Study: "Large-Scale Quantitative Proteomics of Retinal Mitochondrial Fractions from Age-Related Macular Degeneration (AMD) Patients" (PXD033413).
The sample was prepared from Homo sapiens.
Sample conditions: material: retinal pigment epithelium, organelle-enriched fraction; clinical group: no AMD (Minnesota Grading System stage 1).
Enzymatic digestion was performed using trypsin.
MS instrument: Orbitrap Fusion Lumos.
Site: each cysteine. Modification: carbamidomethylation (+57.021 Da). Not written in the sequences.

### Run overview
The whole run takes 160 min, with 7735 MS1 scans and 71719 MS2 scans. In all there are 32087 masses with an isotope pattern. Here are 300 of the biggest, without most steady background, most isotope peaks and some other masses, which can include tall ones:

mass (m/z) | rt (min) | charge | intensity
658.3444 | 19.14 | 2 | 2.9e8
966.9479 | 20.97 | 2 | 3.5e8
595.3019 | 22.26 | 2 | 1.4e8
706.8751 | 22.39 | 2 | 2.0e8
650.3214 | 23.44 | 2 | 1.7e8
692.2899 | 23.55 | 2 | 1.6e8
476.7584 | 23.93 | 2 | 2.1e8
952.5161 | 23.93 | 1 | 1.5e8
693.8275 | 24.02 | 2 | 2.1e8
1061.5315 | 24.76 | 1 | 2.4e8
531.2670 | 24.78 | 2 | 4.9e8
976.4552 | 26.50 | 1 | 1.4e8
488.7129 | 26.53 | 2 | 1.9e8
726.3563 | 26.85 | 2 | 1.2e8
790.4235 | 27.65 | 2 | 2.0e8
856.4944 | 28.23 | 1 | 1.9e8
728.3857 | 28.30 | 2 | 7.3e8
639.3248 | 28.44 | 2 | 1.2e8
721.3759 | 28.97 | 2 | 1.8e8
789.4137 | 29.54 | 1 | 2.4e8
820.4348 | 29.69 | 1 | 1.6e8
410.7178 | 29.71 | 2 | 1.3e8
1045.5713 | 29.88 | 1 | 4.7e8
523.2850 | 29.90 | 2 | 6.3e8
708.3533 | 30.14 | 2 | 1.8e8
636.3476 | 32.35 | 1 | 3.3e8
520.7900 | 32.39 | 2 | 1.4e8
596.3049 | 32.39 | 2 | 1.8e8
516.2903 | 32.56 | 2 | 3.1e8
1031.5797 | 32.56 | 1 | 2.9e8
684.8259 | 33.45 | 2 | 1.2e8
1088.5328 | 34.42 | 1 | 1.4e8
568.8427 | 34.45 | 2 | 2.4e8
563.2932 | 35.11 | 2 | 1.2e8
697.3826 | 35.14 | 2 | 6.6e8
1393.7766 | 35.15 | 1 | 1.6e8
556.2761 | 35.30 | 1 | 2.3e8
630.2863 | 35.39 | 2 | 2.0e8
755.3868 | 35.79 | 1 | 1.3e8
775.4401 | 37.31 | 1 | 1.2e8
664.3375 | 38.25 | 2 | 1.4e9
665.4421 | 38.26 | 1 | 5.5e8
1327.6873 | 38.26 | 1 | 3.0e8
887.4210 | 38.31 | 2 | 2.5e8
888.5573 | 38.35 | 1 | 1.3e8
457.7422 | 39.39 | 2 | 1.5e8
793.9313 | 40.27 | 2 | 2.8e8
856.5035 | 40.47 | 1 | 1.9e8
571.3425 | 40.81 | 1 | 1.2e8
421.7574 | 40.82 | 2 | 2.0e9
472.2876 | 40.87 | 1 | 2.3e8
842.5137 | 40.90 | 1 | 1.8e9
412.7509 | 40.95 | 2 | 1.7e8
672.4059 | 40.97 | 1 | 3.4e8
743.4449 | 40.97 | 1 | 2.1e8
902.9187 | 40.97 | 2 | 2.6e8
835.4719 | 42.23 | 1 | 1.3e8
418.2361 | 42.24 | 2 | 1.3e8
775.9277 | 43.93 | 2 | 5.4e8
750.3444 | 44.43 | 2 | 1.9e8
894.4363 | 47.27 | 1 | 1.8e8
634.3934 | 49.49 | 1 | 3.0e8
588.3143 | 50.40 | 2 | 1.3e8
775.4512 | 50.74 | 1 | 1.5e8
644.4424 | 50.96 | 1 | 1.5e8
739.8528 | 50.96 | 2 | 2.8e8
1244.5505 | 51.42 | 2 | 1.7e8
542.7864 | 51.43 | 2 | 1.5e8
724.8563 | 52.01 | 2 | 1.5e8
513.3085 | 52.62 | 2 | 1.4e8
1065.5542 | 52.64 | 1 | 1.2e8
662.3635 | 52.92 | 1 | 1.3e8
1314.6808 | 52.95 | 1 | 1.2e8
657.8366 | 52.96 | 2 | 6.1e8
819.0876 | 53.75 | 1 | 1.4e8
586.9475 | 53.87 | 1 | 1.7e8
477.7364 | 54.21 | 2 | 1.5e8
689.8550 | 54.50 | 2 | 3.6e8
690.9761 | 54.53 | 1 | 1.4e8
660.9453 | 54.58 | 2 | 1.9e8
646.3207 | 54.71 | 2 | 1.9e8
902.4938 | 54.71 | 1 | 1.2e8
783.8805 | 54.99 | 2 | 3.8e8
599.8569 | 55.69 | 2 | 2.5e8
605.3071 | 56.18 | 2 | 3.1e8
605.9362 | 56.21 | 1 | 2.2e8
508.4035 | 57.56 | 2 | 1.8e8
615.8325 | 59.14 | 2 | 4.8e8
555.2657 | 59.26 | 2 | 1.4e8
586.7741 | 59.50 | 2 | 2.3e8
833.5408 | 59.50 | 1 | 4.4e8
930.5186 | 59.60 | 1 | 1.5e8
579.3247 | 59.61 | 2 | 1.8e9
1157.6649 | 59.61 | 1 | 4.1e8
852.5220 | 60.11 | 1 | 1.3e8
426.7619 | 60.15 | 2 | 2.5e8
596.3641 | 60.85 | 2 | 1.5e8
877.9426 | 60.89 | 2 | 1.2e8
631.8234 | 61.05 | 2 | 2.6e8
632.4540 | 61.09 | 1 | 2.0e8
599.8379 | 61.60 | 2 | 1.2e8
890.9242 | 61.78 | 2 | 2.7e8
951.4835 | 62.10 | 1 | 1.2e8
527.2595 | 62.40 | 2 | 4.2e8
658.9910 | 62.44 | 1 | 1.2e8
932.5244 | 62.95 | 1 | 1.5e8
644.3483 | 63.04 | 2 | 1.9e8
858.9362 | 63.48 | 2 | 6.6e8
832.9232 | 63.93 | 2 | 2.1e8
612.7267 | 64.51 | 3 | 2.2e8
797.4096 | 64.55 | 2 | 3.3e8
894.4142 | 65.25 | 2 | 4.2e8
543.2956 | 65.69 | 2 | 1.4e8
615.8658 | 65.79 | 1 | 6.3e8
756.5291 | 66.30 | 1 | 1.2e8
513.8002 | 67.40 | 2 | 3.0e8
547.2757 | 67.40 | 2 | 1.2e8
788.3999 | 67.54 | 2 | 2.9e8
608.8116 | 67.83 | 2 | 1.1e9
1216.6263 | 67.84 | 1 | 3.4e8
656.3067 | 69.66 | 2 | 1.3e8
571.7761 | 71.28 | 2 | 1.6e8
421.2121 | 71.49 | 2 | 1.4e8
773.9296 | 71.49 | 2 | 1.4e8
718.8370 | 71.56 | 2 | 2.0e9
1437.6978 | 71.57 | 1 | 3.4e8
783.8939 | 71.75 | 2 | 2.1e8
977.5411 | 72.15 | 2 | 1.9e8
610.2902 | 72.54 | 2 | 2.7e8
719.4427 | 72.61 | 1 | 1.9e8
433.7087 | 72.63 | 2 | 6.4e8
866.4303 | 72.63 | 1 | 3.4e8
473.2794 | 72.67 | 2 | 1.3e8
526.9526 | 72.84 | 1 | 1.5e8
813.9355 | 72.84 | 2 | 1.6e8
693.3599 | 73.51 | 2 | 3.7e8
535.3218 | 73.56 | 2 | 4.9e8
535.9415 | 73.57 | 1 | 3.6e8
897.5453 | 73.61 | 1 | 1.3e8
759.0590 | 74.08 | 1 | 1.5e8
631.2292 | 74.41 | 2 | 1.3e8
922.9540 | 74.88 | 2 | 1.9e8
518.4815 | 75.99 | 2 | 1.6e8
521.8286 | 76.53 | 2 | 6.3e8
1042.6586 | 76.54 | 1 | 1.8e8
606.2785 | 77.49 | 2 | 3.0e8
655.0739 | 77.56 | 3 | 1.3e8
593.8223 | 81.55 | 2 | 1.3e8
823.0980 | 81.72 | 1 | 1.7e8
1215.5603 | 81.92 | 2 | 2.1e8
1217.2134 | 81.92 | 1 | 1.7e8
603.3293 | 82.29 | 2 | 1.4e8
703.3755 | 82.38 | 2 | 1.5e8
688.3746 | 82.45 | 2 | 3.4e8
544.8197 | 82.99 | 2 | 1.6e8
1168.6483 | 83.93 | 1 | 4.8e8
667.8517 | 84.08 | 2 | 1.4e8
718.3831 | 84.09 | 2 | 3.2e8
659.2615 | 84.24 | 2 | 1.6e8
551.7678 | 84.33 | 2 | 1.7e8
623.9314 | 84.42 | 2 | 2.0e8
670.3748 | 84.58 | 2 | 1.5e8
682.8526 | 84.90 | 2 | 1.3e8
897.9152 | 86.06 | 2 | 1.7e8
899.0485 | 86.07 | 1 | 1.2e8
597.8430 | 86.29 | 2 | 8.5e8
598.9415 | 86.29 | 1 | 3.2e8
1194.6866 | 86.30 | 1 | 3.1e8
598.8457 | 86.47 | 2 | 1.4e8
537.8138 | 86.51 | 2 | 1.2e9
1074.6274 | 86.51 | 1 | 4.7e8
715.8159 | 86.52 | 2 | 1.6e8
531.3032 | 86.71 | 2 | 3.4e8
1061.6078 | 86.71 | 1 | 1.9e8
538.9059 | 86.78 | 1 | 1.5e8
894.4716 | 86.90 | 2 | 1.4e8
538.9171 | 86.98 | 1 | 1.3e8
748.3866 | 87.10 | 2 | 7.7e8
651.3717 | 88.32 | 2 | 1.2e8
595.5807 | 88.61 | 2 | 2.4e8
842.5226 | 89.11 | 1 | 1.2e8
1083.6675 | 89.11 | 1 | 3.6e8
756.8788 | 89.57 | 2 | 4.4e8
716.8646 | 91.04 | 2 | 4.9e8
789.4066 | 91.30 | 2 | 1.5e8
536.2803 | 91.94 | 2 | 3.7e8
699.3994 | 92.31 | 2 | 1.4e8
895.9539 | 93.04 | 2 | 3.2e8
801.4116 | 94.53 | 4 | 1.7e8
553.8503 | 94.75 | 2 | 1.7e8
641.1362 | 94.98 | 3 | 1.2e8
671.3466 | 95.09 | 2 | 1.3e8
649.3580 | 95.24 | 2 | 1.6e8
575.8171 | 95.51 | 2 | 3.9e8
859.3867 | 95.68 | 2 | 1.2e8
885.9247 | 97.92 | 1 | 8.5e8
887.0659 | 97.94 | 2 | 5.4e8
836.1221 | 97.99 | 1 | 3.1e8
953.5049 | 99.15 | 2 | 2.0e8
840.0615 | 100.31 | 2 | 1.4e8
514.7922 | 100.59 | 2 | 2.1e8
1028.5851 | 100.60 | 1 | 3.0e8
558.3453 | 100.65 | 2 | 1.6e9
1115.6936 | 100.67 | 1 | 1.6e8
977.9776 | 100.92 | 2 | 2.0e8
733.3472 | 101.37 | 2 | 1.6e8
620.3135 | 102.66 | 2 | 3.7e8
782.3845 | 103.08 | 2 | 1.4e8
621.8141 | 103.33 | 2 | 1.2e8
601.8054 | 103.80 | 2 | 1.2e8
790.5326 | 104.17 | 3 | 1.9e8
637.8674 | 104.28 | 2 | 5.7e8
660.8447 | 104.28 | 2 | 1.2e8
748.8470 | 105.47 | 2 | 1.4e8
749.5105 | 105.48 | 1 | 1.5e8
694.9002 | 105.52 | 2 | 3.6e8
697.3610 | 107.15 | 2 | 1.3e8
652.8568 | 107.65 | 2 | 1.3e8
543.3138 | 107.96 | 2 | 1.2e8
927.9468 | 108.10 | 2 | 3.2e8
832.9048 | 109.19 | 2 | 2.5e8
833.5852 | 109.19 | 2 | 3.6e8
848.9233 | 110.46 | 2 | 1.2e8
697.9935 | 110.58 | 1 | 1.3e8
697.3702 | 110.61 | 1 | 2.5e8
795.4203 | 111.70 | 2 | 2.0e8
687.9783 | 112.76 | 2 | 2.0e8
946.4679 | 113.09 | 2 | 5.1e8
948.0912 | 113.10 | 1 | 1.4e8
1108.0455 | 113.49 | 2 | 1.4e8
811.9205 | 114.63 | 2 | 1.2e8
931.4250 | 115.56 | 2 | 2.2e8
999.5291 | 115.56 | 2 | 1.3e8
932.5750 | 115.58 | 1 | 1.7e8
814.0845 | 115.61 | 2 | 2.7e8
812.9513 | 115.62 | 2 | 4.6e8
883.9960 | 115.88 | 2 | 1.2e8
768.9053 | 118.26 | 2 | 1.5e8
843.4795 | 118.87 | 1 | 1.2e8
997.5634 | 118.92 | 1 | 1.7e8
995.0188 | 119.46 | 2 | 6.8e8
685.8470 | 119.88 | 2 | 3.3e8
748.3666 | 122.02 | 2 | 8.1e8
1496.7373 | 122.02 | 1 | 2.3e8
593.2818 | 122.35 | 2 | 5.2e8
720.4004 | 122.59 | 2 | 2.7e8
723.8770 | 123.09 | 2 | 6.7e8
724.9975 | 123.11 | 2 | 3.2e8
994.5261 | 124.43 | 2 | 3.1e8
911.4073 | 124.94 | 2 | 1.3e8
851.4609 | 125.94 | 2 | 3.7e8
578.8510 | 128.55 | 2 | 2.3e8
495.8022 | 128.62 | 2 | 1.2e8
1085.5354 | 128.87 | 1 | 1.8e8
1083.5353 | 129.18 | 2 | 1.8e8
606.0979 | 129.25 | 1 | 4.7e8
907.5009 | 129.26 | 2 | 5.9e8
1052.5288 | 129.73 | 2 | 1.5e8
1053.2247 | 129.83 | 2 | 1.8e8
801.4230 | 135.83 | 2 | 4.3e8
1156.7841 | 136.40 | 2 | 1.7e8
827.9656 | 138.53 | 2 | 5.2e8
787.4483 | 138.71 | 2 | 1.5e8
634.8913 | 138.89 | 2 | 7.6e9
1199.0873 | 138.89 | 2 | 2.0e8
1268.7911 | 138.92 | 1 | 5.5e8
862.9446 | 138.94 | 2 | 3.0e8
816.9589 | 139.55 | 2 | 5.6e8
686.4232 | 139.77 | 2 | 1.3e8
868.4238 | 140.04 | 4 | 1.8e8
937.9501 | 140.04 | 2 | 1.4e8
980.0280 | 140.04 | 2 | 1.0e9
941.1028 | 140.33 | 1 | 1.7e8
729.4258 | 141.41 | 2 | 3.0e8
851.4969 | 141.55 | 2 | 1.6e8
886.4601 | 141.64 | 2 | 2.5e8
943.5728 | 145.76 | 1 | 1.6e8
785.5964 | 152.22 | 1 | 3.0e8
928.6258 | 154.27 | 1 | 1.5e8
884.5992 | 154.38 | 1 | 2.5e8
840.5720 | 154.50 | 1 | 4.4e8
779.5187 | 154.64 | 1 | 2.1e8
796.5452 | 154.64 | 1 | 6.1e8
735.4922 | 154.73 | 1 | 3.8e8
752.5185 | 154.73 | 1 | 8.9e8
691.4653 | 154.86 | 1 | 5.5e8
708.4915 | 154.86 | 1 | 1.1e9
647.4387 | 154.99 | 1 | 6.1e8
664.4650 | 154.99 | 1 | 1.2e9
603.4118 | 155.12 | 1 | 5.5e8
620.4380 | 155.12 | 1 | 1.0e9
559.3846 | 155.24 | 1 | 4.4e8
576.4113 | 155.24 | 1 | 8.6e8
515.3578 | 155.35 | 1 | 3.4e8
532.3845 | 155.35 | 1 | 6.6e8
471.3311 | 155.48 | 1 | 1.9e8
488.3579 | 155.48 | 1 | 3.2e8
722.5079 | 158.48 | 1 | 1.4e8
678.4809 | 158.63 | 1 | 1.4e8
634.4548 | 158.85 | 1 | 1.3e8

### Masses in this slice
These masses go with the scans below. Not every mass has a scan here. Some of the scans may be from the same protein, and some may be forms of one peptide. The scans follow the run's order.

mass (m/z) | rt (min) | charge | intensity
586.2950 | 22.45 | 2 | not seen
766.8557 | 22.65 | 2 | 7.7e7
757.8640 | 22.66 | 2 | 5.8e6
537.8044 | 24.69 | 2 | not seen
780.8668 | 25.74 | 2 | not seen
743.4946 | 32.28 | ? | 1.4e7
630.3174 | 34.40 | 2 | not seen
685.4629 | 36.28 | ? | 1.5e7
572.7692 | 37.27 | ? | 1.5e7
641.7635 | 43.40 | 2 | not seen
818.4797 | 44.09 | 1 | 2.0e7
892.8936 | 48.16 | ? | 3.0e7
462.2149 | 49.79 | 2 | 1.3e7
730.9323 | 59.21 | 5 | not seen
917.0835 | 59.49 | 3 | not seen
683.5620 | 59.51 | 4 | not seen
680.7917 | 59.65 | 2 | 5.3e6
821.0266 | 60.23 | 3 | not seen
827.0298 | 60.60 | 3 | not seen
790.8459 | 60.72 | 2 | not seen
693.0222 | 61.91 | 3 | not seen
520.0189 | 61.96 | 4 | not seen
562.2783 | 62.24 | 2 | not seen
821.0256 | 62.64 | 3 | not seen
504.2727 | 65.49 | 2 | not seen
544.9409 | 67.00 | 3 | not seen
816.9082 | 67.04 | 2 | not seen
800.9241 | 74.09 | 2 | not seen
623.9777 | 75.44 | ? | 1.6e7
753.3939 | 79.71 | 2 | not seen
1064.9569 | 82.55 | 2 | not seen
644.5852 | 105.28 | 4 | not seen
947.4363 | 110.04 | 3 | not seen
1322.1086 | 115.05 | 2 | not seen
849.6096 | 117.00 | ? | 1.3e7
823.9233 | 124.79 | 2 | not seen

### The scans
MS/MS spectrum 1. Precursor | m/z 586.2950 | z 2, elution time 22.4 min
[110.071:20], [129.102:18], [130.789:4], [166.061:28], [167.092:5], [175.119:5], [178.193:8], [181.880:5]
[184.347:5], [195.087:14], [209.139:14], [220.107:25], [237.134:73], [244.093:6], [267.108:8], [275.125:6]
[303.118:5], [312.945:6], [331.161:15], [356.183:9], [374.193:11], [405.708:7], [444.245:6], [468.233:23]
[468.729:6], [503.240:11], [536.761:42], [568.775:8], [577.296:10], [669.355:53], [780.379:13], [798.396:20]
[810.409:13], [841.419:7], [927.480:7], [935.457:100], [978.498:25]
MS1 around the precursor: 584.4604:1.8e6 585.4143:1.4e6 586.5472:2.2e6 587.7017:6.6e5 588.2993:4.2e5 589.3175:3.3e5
Hits:
1) VHHEPQLSD(-18.01)K: 65%
2) VHHEPQLS(-18.01)DK: 25%
Explained peaks (first sequence):
ion	m/z
imm H	110.071
y1-H2O	129.102
a2	209.139
b2	237.134
internal-HE	267.108
internal-HH	275.125
y3	331.161
b3-H2O	356.183
b3	374.193
y4	444.245
y8²⁺	468.233
b4	503.240
y9²⁺	536.761
prec-H2O²⁺	577.296
y6	669.355
y7	798.396
y8	935.457

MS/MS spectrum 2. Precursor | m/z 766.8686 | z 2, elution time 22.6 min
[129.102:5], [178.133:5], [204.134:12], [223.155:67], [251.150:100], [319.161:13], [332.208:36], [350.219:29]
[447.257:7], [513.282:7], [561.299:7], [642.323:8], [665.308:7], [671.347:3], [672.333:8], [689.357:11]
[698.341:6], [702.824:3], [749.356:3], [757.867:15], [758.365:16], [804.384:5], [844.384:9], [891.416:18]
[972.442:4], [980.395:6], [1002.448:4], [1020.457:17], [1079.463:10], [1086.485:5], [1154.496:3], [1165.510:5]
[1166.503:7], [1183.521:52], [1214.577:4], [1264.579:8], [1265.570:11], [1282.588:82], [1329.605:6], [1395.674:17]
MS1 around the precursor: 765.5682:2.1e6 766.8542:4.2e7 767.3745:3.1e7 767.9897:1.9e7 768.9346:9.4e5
Hits:
1) HLVYESDQNKDGK: 99%
Explained peaks:
ion	m/z
y1-H2O	129.102
y2	204.134
a2	223.155
b2	251.150
y3	319.161
b3-H2O	332.208
b3	350.219
y4	447.257
b4	513.282
y5	561.299
b5	642.323
b11²⁺	665.308
y6-H2O	671.347
y6-NH3	672.333
y6	689.357
y12²⁺	698.341
prec-H2O²⁺	757.867
prec-H2O²⁺ iso1	758.365
y7	804.384
b7	844.384
y8	891.416
b8	972.442
y9-H2O	1002.448
y9	1020.457
b9	1086.485
y10-H2O	1165.510
y10-NH3	1166.503
y10	1183.521
b10	1214.577
y11-H2O	1264.579
y11-NH3	1265.570
y11	1282.588
b11	1329.605
y12	1395.674

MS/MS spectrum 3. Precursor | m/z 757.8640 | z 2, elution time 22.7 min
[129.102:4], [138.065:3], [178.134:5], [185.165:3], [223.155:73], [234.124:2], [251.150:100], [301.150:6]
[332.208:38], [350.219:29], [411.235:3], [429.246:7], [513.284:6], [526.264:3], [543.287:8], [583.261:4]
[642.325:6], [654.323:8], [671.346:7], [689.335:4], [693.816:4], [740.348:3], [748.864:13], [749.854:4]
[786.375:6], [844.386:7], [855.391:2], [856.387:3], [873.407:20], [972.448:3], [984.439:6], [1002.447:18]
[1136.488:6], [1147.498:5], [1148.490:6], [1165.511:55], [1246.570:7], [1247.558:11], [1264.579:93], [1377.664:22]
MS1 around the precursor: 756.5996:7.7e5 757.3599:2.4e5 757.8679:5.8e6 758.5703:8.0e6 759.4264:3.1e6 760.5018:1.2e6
Hits: none found

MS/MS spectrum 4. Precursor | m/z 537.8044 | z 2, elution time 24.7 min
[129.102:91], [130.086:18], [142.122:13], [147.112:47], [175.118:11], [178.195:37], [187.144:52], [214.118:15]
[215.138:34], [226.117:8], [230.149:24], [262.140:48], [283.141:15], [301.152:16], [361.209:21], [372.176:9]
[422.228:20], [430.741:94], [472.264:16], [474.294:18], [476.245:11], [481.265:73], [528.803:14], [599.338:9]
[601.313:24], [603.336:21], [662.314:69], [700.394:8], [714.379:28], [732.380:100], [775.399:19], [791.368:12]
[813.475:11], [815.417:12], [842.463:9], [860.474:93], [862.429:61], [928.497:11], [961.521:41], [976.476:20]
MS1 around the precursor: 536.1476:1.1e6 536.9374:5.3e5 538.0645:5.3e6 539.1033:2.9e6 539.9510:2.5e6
Hits:
1) LTKEEIVDK: 99%
Explained peaks:
ion	m/z
y1-H2O	129.102
y1-NH3	130.086
y1	147.112
a2	187.144
b2	215.138
internal-TK	230.149
y2	262.140
y3	361.209
internal-EEI	372.176
y7-NH3²⁺	422.228
y7²⁺	430.741
y8-H2O²⁺	472.264
y4	474.294
y8²⁺	481.265
prec-H2O²⁺	528.803
y5	603.336
y6	732.380
b7	813.475
y7-H2O	842.463
y7	860.474
b8	928.497
y8	961.521

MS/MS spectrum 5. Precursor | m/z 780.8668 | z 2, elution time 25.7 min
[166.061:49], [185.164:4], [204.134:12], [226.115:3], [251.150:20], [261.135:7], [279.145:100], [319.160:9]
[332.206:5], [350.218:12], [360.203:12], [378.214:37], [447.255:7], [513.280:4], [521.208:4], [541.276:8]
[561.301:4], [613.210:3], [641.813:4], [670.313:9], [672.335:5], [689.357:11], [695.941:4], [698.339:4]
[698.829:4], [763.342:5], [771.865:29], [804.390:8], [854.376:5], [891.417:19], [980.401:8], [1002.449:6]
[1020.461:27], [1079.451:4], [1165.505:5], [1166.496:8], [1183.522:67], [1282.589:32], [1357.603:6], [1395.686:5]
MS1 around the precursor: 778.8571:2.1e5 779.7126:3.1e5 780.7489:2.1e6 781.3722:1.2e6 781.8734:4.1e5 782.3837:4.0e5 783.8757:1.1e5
Relative to scan 2, this peptide measures about 28.00 Da heavier. Recurring here: scan 2's y6, y7, y8, y9, y10, y11, y12 and y12²⁺. Shifted by that mass: that scan's b2 to 279.145, b3 to 378.214, b4 to 541.276, b5 to 670.313, b11 to 1357.603.
Hits:
1) (+27.99)-HLVYESDQNKDGK: 90%
Explained peaks:
ion	m/z
b1	166.061
y2	204.134
a2	251.150
b2-H2O	261.135
b2	279.145
y3	319.160
a3	350.218
b3-H2O	360.203
b3	378.214
y4	447.255
a4	513.280
b4	541.276
y5	561.301
b5	670.313
y6-NH3	672.335
y6	689.357
y12²⁺	698.339
prec-H2O²⁺	771.865
y7	804.390
b7-H2O	854.376
y8	891.417
y9-H2O	1002.449
y9	1020.461
y10-H2O	1165.505
y10-NH3	1166.496
y10	1183.522
y11	1282.589
b11	1357.603
y12	1395.686

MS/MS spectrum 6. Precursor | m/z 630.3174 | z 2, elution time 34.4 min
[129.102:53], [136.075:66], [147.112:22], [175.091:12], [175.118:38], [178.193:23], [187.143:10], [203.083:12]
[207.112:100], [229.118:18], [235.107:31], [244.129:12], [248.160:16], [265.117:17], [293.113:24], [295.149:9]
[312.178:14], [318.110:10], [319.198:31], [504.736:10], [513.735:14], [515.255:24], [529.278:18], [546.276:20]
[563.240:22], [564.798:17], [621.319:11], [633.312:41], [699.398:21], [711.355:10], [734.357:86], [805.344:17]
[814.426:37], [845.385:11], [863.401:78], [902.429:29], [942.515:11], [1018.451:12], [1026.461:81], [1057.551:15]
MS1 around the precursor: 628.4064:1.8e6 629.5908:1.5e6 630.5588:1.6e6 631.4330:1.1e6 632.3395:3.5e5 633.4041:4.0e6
Hits:
1) MADKDGD(-18.01)LIATK: 80%
Explained peaks:
ion	m/z
y1-H2O	129.102
y1	147.112
a2	175.091
b2	203.083
y2	248.160
b3	318.110
y3	319.198
y10²⁺	529.278
y11²⁺	564.798
prec-H2O²⁺	621.319
y7	699.398
y8	814.426
y9	942.515
y10	1057.551

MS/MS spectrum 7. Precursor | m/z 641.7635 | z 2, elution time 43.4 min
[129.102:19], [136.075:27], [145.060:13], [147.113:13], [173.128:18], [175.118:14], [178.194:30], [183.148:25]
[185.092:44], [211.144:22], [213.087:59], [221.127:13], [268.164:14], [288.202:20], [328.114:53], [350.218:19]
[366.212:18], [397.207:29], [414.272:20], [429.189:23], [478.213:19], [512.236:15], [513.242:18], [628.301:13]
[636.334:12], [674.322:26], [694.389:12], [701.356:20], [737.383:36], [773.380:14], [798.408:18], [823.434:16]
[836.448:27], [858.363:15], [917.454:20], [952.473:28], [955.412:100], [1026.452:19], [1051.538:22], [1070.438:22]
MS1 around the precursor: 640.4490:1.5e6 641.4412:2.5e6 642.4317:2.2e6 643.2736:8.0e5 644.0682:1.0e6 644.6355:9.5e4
Hits:
1) DPDPDDGFNYK: 99%
Explained peaks:
ion	m/z
y1-H2O	129.102
imm Y	136.075
y1	147.113
a2	185.092
b2	213.087
b3	328.114
y8²⁺	478.213
y5	628.301
y7	858.363
y8	955.412
y9	1070.438

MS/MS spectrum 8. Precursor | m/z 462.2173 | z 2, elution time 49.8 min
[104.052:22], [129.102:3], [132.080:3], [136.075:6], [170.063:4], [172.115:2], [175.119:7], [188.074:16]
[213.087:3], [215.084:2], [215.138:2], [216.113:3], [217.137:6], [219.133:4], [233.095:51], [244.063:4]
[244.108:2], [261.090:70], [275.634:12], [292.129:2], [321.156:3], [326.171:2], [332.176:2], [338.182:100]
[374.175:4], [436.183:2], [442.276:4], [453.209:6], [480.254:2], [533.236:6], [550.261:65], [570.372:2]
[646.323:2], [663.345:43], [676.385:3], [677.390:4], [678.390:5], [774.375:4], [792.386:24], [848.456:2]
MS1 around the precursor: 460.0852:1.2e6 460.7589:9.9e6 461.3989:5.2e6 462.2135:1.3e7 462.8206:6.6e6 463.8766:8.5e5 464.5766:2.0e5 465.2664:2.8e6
Hits:
1) MELPDYR: 99%
Explained peaks:
ion	m/z
imm M	104.052
imm Y	136.075
y1	175.119
internal-PD	213.087
a2	233.095
b2	261.090
y4²⁺	275.634
y2-NH3	321.156
internal-LPD	326.171
y5²⁺	332.176
y2	338.182
b3	374.175
y3-NH3	436.183
y3	453.209
y4-NH3	533.236
y4	550.261
y5-NH3	646.323
y5	663.345
y6-H2O	774.375
y6	792.386

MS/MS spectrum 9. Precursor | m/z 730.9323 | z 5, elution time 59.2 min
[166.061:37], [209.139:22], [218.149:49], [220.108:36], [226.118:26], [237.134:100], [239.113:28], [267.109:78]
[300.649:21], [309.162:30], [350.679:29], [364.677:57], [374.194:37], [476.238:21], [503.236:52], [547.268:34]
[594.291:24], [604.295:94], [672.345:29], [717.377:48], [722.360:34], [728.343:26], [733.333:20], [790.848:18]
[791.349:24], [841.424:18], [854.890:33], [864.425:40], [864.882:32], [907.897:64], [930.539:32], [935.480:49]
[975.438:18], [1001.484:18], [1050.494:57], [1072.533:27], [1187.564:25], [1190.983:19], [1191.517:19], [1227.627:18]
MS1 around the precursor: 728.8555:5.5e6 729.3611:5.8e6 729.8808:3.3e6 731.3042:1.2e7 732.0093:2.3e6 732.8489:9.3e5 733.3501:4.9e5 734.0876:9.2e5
Hits:
1) VHHEPQLSDKVHN(+0.98)DAQSFDYDHDAFLGAEEAK: 85%
2) VHHEPQLSDKVHNDAQ(+0.98)SFDYDHDAFLGAEEAK: 10%
Explained peaks (first sequence):
ion	m/z
a2	209.139
y2	218.149
internal-PQ	226.118
b2	237.134
internal-HE-CO	239.113
internal-HE	267.109
b5²⁺	300.649
y7-NH3²⁺	350.679
b6²⁺	364.677
b3	374.194
y4	476.238
b4	503.236
y5	547.268
y11²⁺	594.291
y6	604.295
y7	717.377
b6	728.343
y13²⁺	733.333
y14²⁺	790.848
y14²⁺ iso1	791.349
b7	841.424
b15²⁺	854.890
y16²⁺	907.897
y9	935.480
y10	1050.494
y11	1187.564
y21²⁺	1190.983

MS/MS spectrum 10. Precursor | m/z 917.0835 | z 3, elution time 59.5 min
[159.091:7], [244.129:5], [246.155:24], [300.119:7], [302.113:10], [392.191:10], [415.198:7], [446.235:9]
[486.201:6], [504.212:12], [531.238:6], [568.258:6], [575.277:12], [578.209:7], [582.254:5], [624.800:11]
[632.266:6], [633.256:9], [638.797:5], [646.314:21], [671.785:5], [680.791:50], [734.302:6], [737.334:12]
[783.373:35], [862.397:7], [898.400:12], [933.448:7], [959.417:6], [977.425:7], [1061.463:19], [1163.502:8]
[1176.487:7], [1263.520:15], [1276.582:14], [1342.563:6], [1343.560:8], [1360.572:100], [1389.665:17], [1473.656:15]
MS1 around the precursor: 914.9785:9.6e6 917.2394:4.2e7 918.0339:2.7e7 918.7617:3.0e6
Hits:
1) MDKEETKDWILPSDYDHAEAEAR: 99%
Explained peaks:
ion	m/z
imm W	159.091
internal-DK	244.129
y2	246.155
internal-PSD	300.119
internal-DW	302.113
y7²⁺	392.191
internal-DWI	415.198
y4	446.235
b4-H2O	486.201
b4	504.212
y9²⁺	531.238
y5	575.277
internal-PSDYD	578.209
b9²⁺	582.254
y11²⁺	632.266
b5	633.256
b10²⁺	638.797
y6	646.314
y12-H2O²⁺	671.785
y12²⁺	680.791
b6	734.302
y13²⁺	737.334
y7	783.373
b7	862.397
y8	898.400
b8-H2O	959.417
b8	977.425
y9	1061.463
b9	1163.502
y10	1176.487
y11	1263.520
b10	1276.582
y12-H2O	1342.563
y12-H2O iso1	1343.560
y12	1360.572
b11	1389.665
y13	1473.656

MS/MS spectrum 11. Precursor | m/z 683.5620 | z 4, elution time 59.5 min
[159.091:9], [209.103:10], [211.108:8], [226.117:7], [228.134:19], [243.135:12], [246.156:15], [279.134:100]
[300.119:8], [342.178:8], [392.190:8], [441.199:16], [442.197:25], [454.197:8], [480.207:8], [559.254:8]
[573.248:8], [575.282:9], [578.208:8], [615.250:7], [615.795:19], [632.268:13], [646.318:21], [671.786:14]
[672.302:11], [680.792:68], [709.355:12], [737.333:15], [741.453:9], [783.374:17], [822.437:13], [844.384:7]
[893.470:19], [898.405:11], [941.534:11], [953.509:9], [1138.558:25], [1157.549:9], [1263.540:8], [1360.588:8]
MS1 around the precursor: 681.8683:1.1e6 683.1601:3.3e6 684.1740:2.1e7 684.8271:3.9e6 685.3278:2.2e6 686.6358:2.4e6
Compared with scan 10, the neutral mass is about 18.01 Da lighter. Shared peaks include that scan's y7, y7²⁺, y8, y11, y11²⁺, y12, y12²⁺ and y13²⁺. Shifted by that mass, divided by the ion's charge: scan 10's b5 to 615.250, b7 to 844.384, b9²⁺ to 573.248.
Hits:
1) MD(-18.01)KEETKDWILPSDYDHAEAEAR: 55%
2) MDKEETKD(-18.01)WILPSDYDHAEAEAR: 10%
3) MDKE(-18.01)ETKDWILPSDYDHAEAEAR: 5%
4) MDKEE(-18.01)TKDWILPSDYDHAEAEAR: 5%
Explained peaks (first sequence):
ion	m/z
imm W	159.091
internal-HA	209.103
internal-D(-18.01)K	226.117
y2	246.156
y5-H2O²⁺	279.134
internal-PSD	300.119
y7²⁺	392.190
y8-NH3²⁺	441.199
y12³⁺	454.197
b8²⁺	480.207
b9²⁺	573.248
y5	575.282
internal-PSDYD	578.208
b5	615.250
y11²⁺	632.268
y6	646.318
y12-H2O²⁺	671.786
y12²⁺	680.792
y13²⁺	737.333
y7	783.374
b7	844.384
y8	898.405
y11	1263.540
y12	1360.588

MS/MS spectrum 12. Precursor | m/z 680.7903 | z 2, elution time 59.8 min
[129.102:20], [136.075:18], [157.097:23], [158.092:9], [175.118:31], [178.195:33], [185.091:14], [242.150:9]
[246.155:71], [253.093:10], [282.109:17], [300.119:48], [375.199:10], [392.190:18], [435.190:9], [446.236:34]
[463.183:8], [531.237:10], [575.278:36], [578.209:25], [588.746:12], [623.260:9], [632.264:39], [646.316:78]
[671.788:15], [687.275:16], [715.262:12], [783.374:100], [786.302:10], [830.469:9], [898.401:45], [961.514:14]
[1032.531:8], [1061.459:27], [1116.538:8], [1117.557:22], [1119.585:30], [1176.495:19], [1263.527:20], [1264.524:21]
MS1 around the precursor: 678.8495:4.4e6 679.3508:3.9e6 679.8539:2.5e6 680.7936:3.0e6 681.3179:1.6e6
Compared with scan 10, this peptide measures about 1388.66 Da lighter. Recurring here: scan 10's y7, y7²⁺, y8, y9, y9²⁺, y10, y11 and y11²⁺.
Hits:
1) PSDYDHAEAEAR: 99%
Explained peaks:
ion	m/z
imm Y	136.075
a2	157.097
y1-NH3	158.092
y1	175.118
b2	185.091
y2	246.155
internal-DH	253.093
b3-H2O	282.109
b3	300.119
y3	375.199
y7²⁺	392.190
a4	435.190
y4	446.236
b4	463.183
y9²⁺	531.237
y5	575.278
b5	578.209
y10²⁺	588.746
y11-H2O²⁺	623.260
y11²⁺	632.264
y6	646.316
prec-H2O²⁺	671.788
a6	687.275
b6	715.262
y7	783.374
b7	786.302
y8	898.401
y9	1061.459
y10	1176.495
y11	1263.527
y11 iso1	1264.524

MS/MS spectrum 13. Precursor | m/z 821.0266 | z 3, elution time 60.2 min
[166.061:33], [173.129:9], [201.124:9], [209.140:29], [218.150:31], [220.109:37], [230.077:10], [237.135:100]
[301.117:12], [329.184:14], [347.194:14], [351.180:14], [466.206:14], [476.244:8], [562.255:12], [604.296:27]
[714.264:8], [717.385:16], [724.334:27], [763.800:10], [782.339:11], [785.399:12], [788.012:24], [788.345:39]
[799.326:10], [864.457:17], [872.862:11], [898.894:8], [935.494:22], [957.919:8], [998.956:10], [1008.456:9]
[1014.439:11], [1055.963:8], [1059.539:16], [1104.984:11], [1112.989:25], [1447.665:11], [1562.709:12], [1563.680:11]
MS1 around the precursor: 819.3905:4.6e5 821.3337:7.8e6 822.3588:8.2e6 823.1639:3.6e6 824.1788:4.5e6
Hits:
1) VHNDAQSFDYD(-18.01)HDAFLGAEEAK: 45%
2) VHNDAQSFDYDHD(-18.01)AFLGAEEAK: 45%
Explained peaks (first sequence):
ion	m/z
y2-NH3	201.124
a2	209.140
y2	218.150
internal-ND	230.077
b2	237.135
internal-NDA	301.117
y3-H2O	329.184
y3	347.194
b3	351.180
b4	466.206
y4	476.244
y6	604.296
y7	717.385
y13²⁺	724.334
b13²⁺	763.800
y21³⁺	788.012
y21³⁺ iso1	788.345
b14²⁺	799.326
y8	864.457
b15²⁺	872.862
y16²⁺	898.894
y9	935.494
b17²⁺	957.919
b9	1014.439
y19²⁺	1055.963
y20²⁺	1112.989
y13	1447.665
y14	1562.709

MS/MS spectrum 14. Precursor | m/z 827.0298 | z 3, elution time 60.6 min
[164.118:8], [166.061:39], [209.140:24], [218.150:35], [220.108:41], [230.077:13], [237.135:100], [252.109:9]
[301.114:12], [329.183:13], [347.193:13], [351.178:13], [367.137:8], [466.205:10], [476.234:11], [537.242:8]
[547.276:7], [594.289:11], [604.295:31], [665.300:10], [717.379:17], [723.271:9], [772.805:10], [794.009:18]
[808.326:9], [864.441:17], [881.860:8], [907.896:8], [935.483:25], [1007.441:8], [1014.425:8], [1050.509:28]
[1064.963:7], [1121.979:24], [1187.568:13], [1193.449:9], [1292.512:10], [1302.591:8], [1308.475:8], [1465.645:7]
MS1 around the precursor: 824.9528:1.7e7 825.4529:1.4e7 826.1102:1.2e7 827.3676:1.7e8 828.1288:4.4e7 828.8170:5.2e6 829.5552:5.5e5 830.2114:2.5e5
Compared with scan 9, this peptide measures about 1171.56 Da lighter. Shared peaks include that scan's y5, y6, y7, y9, y10, y11, y11²⁺ and y16²⁺.
Hits:
1) VHNDAQSFDYDHDAFLGAEEAK: 99%
Explained peaks:
ion	m/z
a2	209.140
y2	218.150
internal-ND	230.077
b2	237.135
internal-HN	252.109
internal-NDA	301.114
y3-H2O	329.183
y3	347.193
b3	351.178
internal-HND	367.137
b4	466.205
y4	476.234
b5	537.242
y5	547.276
y11²⁺	594.289
y6	604.295
b6	665.300
y7	717.379
b13²⁺	772.805
y21³⁺	794.009
b14²⁺	808.326
y8	864.441
b15²⁺	881.860
y16²⁺	907.896
y9	935.483
y18²⁺	1007.441
b9	1014.425
y10	1050.509
y19²⁺	1064.963
y20²⁺	1121.979
y11	1187.568
b11	1292.512
y12	1302.591
y13	1465.645

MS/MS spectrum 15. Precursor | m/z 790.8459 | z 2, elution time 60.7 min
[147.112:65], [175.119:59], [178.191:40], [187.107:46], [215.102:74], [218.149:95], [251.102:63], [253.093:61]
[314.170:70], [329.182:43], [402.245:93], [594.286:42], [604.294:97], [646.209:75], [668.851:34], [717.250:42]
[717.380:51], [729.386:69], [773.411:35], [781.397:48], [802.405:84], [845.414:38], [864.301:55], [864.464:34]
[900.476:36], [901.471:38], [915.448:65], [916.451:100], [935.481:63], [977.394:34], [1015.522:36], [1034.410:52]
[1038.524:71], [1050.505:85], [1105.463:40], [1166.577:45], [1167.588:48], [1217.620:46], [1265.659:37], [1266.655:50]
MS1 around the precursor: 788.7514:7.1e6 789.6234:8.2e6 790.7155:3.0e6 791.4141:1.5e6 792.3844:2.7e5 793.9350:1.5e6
Against scan 14, this peptide measures about 898.39 Da lighter. Recurring here: scan 14's y2, y6, y7, y9, y10 and y11²⁺.
Hits:
1) DYDHDAFLGAEEAK: 99%
Explained peaks:
ion	m/z
y1	147.112
y2	218.149
a2	251.102
y3-H2O	329.182
y11²⁺	594.286
y6	604.294
b5	646.209
b6	717.250
y7	717.380
b7	864.301
y9	935.481
b8	977.394
b9	1034.410
y10	1050.505
b10	1105.463

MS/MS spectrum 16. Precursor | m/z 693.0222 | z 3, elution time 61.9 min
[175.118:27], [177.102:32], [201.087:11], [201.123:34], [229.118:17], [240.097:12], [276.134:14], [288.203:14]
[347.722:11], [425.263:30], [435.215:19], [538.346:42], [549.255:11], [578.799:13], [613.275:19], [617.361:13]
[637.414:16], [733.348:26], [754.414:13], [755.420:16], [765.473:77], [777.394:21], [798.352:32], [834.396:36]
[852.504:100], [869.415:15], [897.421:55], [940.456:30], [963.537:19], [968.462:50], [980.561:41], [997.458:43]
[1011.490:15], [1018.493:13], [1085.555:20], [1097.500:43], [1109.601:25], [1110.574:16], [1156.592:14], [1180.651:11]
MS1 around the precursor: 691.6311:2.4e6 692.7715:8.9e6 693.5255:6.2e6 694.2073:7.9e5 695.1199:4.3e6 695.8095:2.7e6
Hits:
1) GFGVDHGQVAEQSAGVLHLR: 99%
Explained peaks:
ion	m/z
y1	175.118
a2	177.102
internal-AE	201.087
y2	288.203
y6²⁺	347.722
y3	425.263
y4	538.346
b11²⁺	549.255
b6	613.275
y5	637.414
y7	765.473
b8	798.352
y8	852.504
b9	897.421
y9-NH3	963.537
b10	968.462
y9	980.561
b11	1097.500
y10	1109.601
y11	1180.651

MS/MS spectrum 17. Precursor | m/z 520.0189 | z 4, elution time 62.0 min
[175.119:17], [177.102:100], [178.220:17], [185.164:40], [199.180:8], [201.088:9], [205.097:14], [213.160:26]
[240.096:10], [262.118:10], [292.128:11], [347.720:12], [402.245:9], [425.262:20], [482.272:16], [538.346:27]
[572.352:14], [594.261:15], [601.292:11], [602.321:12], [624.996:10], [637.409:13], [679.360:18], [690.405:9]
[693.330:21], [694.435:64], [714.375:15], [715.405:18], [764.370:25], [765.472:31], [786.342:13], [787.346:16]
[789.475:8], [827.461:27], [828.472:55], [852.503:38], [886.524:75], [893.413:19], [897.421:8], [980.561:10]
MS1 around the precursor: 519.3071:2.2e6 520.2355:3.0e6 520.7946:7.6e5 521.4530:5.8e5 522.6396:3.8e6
The same neutral mass as scan 16, in a different charge state and at about the same time. The peaks in common include that scan's y1, y3, y4, y5, y6²⁺, y7, y8 and y9.
Hits:
1) GFGVDHGQVAEQSAGVLHLR: 99%
Explained peaks:
ion	m/z
y1	175.119
a2	177.102
internal-VL-CO	185.164
internal-AE	201.088
b2	205.097
internal-VL	213.160
b3	262.118
y6²⁺	347.720
y3	425.262
y9-NH3²⁺	482.272
y4	538.346
y18³⁺	624.996
y5	637.409
y6	694.435
y7	765.472
y8	852.503
b9	897.421
y9	980.561

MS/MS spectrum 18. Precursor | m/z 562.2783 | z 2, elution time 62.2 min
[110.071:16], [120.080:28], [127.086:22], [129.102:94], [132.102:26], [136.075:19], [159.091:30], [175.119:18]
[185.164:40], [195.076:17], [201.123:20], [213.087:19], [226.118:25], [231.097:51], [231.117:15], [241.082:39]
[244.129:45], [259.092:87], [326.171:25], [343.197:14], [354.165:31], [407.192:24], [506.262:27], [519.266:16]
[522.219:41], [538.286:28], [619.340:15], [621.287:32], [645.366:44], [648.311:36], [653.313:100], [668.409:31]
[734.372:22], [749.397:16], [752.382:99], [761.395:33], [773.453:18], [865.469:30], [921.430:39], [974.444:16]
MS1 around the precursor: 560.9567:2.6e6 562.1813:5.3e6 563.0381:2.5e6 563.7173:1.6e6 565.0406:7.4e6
Hits:
1) EEIVDKYDL: 99%
Explained peaks:
ion	m/z
y1	132.102
imm Y	136.075
a2	231.097
b2-H2O	241.082
internal-DK	244.129
b2	259.092
internal-VDK	343.197
b3-H2O	354.165
internal-DKY	407.192
internal-VDKY	506.262
internal-DKYD	522.219
y4	538.286
y5	653.313
y6-H2O	734.372
y6	752.382
y7	865.469
b8-H2O	974.444

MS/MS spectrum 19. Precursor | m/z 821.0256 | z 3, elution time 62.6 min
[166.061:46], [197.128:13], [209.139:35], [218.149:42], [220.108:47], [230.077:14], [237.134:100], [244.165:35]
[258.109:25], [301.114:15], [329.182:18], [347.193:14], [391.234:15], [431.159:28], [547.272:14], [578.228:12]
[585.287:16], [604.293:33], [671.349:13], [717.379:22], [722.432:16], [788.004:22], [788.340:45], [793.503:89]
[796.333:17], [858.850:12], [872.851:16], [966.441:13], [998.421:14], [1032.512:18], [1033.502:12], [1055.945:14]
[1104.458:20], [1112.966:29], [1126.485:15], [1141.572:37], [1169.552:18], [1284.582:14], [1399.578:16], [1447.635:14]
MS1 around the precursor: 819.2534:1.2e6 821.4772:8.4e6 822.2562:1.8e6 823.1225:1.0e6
Relative to scan 14, the neutral mass is about 18.01 Da lighter. The peaks in common include that scan's b2, y2, y3, y5, y6 and y7. Shifted by that mass, divided by the ion's charge: that scan's b15²⁺ to 872.851, y10 to 1032.512, y11 to 1169.552, y11²⁺ to 585.287, y12 to 1284.582.
Hits:
1) VHNDAQSFDYDHD(-18.01)AFLGAEEAK: 85%
Explained peaks:
ion	m/z
a2	209.139
y2	218.149
internal-ND	230.077
b2	237.134
internal-GAE	258.109
internal-NDA	301.114
y3-H2O	329.182
y3	347.193
y5	547.272
y11²⁺	585.287
y6	604.293
y7	717.379
y21³⁺	788.004
y21³⁺ iso1	788.340
b15²⁺	872.851
y18²⁺	998.421
y10	1032.512
y19²⁺	1055.945
y20-NH3²⁺	1104.458
y20²⁺	1112.966
y11	1169.552
y12	1284.582
y13	1447.635

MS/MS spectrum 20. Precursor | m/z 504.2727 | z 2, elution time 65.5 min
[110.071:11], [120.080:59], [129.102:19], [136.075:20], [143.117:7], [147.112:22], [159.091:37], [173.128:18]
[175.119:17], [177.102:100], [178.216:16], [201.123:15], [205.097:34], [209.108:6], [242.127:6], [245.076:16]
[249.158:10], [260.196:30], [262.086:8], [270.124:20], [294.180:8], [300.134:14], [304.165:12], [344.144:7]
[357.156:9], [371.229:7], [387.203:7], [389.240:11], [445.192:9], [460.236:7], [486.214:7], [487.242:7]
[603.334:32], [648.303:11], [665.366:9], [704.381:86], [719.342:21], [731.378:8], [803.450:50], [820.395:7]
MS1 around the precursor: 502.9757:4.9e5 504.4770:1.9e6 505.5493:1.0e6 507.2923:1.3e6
Hits:
1) GFVTVDELK: 99%
Explained peaks:
ion	m/z
imm F	120.080
y1-H2O	129.102
y1	147.112
internal-VT-CO	173.128
a2	177.102
internal-VT	201.123
b2	205.097
internal-DE	245.076
y2	260.196
b3	304.165
internal-VDE	344.144
y3-H2O	371.229
b4-H2O	387.203
y3	389.240
internal-TVDE	445.192
y4-NH3	487.242
y5	603.334
y6	704.381
y7	803.450

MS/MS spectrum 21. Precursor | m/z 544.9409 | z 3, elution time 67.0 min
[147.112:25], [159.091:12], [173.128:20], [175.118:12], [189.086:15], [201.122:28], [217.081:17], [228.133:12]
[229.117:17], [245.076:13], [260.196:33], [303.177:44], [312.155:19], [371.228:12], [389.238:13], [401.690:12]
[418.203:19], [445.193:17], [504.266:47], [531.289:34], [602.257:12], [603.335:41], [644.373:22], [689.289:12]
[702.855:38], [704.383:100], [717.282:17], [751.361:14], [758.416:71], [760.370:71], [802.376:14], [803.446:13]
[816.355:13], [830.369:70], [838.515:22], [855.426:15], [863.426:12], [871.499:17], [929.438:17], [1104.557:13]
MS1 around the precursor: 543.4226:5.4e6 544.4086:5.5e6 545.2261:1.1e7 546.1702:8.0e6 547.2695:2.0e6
Against scan 20, this peptide measures about 625.27 Da heavier. Shared peaks include scan 20's y1, y2, y3, y5, y6 and y7. Moved by the same mass: scan 20's b2 to 830.369 (b8 here), b3 to 929.438 (b9 here).
Hits:
1) IDGDKD(-18.01)GFVTVDELK: 75%
2) IDGD(-18.01)KDGFVTVDELK: 15%
Explained peaks (first sequence):
ion	m/z
y1	147.112
a2	201.122
internal-DE-CO	217.081
b2	229.117
internal-DE	245.076
y2	260.196
y3-H2O	371.228
y3	389.238
internal-TVDE	445.193
y4	504.266
y5	603.335
y13²⁺	702.855
y6	704.383
y14-H2O²⁺	751.361
y14²⁺	760.370
a8	802.376
y7	803.446
b8	830.369
b9	929.438
y10	1104.557

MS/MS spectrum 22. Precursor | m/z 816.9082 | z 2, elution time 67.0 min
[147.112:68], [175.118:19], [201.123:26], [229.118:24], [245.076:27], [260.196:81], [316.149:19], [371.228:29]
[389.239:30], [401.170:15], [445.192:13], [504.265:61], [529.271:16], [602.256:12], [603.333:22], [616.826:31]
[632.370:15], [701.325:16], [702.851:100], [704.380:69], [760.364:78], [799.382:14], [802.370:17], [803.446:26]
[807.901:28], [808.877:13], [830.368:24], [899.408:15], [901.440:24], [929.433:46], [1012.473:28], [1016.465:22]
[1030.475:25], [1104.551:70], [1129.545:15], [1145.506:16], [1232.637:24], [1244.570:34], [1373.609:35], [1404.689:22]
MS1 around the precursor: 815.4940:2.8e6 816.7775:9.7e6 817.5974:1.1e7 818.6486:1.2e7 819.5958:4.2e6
Against scan 20, this peptide measures about 625.27 Da heavier. Shared peaks include that scan's y1, y2, y3, y5, y6 and y7. Moved by the same mass: that scan's b2 to 830.368 (b8 here), b3 to 929.433 (b9 here).
Hits:
1) IDGDKD(-18.01)GFVTVDELK: 85%
Explained peaks:
ion	m/z
y1	147.112
a2	201.123
b2	229.118
internal-DE	245.076
y2	260.196
internal-TVD	316.149
y3-H2O	371.228
y3	389.239
b4	401.170
internal-TVDE	445.192
y4	504.265
y5	603.333
y11²⁺	616.826
y13²⁺	702.851
y6	704.380
y14²⁺	760.364
a8	802.370
y7	803.446
prec-H2O²⁺	807.901
b8	830.368
a9	901.440
b9	929.433
b10-H2O	1012.473
b10	1030.475
y10	1104.551
b11	1129.545
y11	1232.637
b12	1244.570
b13	1373.609
y13	1404.689

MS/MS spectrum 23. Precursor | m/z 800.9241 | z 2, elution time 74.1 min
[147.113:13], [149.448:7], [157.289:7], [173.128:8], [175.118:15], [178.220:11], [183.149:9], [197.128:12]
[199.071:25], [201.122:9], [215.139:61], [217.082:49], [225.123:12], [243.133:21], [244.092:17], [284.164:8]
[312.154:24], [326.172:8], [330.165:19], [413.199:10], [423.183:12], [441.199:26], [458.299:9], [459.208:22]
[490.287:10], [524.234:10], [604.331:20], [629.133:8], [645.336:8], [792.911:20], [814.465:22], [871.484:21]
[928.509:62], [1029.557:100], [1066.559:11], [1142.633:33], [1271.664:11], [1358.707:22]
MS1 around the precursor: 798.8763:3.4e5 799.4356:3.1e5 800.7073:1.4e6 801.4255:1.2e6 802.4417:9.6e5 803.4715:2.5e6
Hits:
1) EISEITGGPINETLK: 99%
Explained peaks:
ion	m/z
y1	147.113
internal-IS-CO	173.128
internal-SE-H2O	199.071
internal-IS	201.122
a2	215.139
internal-SE	217.082
b2-H2O	225.123
b2	243.133
internal-NE	244.092
b3-H2O	312.154
b3	330.165
b4-H2O	441.199
b4	459.208
y4	490.287
y5	604.331
y7	814.465
y8	871.484
y9	928.509
y10	1029.557
y11	1142.633
y13	1358.707

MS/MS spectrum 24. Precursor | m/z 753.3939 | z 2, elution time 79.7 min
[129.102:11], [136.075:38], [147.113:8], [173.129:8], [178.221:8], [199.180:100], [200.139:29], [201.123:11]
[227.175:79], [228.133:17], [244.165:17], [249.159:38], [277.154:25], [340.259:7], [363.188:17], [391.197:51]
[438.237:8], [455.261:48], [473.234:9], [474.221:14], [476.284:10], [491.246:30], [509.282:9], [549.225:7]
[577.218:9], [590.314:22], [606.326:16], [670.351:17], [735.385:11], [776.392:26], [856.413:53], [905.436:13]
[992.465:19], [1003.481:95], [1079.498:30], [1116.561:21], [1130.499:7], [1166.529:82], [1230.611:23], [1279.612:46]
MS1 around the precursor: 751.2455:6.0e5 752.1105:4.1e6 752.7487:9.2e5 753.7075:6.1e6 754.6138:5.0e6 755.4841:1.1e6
Hits:
1) LLLSSSEWVQSEK: 99%
Explained peaks:
ion	m/z
y1-H2O	129.102
y1	147.113
internal-LS-CO	173.129
a2	199.180
internal-VQ-CO	200.139
internal-LS	201.123
b2	227.175
internal-VQ	228.133
b3	340.259
y3	363.188
y4-H2O	473.234
y4-NH3	474.221
y4	491.246
y5	590.314
y6	776.392
y7	905.436
y8	992.465
y9	1079.498
y10	1166.529
y11	1279.612
Apparently also in the isolation window: YLNIFGESQPNPK (2+), giving y2 244.165, b2 277.154, b3 391.197, y4 455.261, y6 670.351, y8 856.413, y9 1003.481, y10 1116.561, y11 1230.611

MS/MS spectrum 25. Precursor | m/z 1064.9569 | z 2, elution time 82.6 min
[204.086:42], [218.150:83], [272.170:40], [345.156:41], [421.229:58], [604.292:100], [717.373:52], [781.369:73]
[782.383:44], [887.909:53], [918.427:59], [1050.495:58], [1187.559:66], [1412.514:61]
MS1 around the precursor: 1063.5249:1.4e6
Relative to scan 14, this peptide measures about 350.17 Da lighter. The peaks in common include that scan's y2, y6, y7, y10 and y11.
Hits:
1) DAQSFDYDHDAFLGAEEAK: 90%
Explained peaks:
ion	m/z
y2	218.150
y6	604.292
y7	717.373
y10	1050.495
y11	1187.559
b12	1412.514

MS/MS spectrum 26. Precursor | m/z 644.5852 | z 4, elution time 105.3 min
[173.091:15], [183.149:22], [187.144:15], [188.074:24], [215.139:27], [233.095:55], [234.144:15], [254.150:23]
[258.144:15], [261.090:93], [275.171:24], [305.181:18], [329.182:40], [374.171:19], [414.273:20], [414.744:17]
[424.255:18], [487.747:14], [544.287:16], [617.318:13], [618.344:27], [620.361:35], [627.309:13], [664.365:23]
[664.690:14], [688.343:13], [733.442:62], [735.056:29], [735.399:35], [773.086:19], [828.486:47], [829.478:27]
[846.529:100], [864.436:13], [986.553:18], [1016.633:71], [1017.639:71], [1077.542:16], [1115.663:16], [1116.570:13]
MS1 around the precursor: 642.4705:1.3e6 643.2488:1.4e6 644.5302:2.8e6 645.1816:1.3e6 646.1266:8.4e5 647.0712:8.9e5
Hits:
1) MELPDYRQWKIEGTPLETIQK: 90%
Explained peaks:
ion	m/z
a2	233.095
y2-NH3	258.144
b2	261.090
y2	275.171
b3	374.171
y7²⁺	414.744
y5	618.344
y7	828.486
y9	986.553
Apparently also in the isolation window: ATVGILITTIASK (2+), giving b2 173.091, y2 234.144, y3 305.181, b4 329.182, y6 620.361, y7 733.442, y8 846.529, y10 1016.633

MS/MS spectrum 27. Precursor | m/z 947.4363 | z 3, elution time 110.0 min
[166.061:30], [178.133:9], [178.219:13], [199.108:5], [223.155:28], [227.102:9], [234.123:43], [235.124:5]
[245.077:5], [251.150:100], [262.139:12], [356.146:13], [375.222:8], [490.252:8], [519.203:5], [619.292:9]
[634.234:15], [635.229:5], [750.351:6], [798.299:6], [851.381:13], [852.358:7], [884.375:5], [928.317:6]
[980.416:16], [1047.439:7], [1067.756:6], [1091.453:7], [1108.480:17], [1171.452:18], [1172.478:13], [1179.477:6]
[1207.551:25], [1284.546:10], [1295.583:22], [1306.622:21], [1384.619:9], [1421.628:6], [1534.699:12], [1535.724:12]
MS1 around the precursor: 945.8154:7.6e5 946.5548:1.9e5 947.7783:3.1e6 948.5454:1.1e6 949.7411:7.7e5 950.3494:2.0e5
Hits:
1) LHPEEYDYMKDIVVQETMEDIDK: 99%
Explained peaks:
ion	m/z
internal-PE-CO	199.108
a2	223.155
internal-PE	227.102
internal-ED	245.077
b2	251.150
y2	262.139
internal-PEE	356.146
y3	375.222
y4	490.252
y5	619.292
internal-PEEYD	634.234
y7	851.381
b7	884.375
y8	980.416
b8	1047.439
y9-NH3	1091.453
y9	1108.480
y10	1207.551
y21²⁺	1295.583
y11	1306.622
b12	1534.699

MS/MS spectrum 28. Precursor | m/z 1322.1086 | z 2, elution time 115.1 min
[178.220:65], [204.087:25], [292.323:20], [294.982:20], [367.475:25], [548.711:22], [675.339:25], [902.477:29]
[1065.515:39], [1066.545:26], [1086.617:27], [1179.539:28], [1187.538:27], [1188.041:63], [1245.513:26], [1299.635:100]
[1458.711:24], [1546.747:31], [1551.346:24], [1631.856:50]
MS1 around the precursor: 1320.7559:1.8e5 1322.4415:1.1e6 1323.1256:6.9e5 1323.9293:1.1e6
Hits:
1) TPAPAEGQCADFVSFYGGLAETAQR: 90%
Explained peaks:
ion	m/z
y6	675.339
y9	902.477
y10	1065.515
y22²⁺	1187.538
y22²⁺ iso1	1188.041
b12	1245.513
y12	1299.635

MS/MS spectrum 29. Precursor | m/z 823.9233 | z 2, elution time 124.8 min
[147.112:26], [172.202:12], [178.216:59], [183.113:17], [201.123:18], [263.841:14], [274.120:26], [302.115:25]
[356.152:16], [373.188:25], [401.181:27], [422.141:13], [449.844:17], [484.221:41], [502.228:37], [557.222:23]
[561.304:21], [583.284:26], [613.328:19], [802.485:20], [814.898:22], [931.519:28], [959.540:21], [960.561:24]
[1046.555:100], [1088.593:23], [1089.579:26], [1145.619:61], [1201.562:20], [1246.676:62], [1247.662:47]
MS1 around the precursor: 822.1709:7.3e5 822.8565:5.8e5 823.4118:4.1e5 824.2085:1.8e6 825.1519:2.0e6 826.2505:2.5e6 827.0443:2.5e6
Hits:
1) D(-18.01)GFVTVDELKDWIK: 85%
Explained peaks:
ion	m/z
y1	147.112
internal-VT-H2O	183.113
internal-VT	201.123
a3	274.120
b3	302.115
a4	373.188
b4	401.181
b5-H2O	484.221
b5	502.228
y4	561.304
b6-H2O	583.284
y6	802.485
y7	931.519
y8	1046.555
y9	1145.619
b11	1201.562
y10	1246.676

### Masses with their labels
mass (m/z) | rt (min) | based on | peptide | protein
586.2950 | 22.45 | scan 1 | VHHEPQLSD(-18.01)K (site uncertain) | CALU
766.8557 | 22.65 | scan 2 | HLVYESDQNKDGK | CALU
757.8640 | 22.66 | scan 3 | unknown | -
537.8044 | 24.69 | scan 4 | LTKEEIVDK | CALU
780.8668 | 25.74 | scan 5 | (+27.99)-HLVYESDQNKDGK | CALU
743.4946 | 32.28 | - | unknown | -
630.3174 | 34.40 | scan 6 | MADKDGD(-18.01)LIATK (uncertain) | CALU, if the peptide is right
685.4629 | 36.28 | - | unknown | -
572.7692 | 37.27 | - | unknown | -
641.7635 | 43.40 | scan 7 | DPDPDDGFNYK | CALU
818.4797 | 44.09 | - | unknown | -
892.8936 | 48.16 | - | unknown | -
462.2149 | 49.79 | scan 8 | MELPDYR | NDUFB3
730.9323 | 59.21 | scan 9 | VHHEPQLSDKVHN(+0.98)DAQSFDYDHDAFLGAEEAK (site uncertain) | CALU
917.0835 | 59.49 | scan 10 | MDKEETKDWILPSDYDHAEAEAR | CALU
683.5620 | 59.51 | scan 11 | MD(-18.01)KEETKDWILPSDYDHAEAEAR (uncertain) | CALU, if the peptide is right
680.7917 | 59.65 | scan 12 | PSDYDHAEAEAR | CALU
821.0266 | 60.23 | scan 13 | VHNDAQSFDYD(-18.01)HDAFLGAEEAK (site uncertain) | CALU
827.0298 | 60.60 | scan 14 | VHNDAQSFDYDHDAFLGAEEAK | CALU
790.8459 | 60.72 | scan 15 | DYDHDAFLGAEEAK | CALU
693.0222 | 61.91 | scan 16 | GFGVDHGQVAEQSAGVLHLR | MLYCD
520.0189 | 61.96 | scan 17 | GFGVDHGQVAEQSAGVLHLR | MLYCD
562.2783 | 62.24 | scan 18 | EEIVDKYDL | CALU
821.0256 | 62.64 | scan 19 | VHNDAQSFDYDHD(-18.01)AFLGAEEAK | CALU
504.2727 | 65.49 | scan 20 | GFVTVDELK | CALU
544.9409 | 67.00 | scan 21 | IDGDKD(-18.01)GFVTVDELK (site uncertain) | CALU
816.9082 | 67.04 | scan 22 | IDGDKD(-18.01)GFVTVDELK | CALU
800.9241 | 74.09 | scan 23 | EISEITGGPINETLK | MLYCD
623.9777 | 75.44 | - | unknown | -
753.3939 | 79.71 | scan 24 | LLLSSSEWVQSEK | MLYCD
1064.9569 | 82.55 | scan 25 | DAQSFDYDHDAFLGAEEAK | CALU
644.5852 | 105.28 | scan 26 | MELPDYRQWKIEGTPLETIQK | NDUFB3
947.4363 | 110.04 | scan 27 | LHPEEYDYMKDIVVQETMEDIDK | CALU
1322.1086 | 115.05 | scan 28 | TPAPAEGQCADFVSFYGGLAETAQR | MLYCD
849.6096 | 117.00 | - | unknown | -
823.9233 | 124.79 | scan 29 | D(-18.01)GFVTVDELKDWIK | CALU

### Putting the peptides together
- Scans 1, 2, 4, 5, 7, 9, 10, 12, 13, 14, 15, 18, 19, 20, 21, 22, 25, 27 and 29: 15 peptides of Calumenin (CALU, O43852). These scans cover residues 28-59, 80-98, 140-150, 180-202 and 249-296 of its 315 residues. Scans 6 and 11 may belong here too.
- Scans 8 and 26: 2 peptides of NADH dehydrogenase [ubiquinone] 1 beta subcomplex subunit 3 (NDUFB3, O43676). These scans cover residues 14-34 of its 98 residues.
- Scans 16, 17, 23, 24 and 28: 4 peptides of Malonyl-CoA decarboxylase, mitochondrial (MLYCD, O95822). These scans cover residues 60-84, 94-113 and 362-389 of its 493 residues.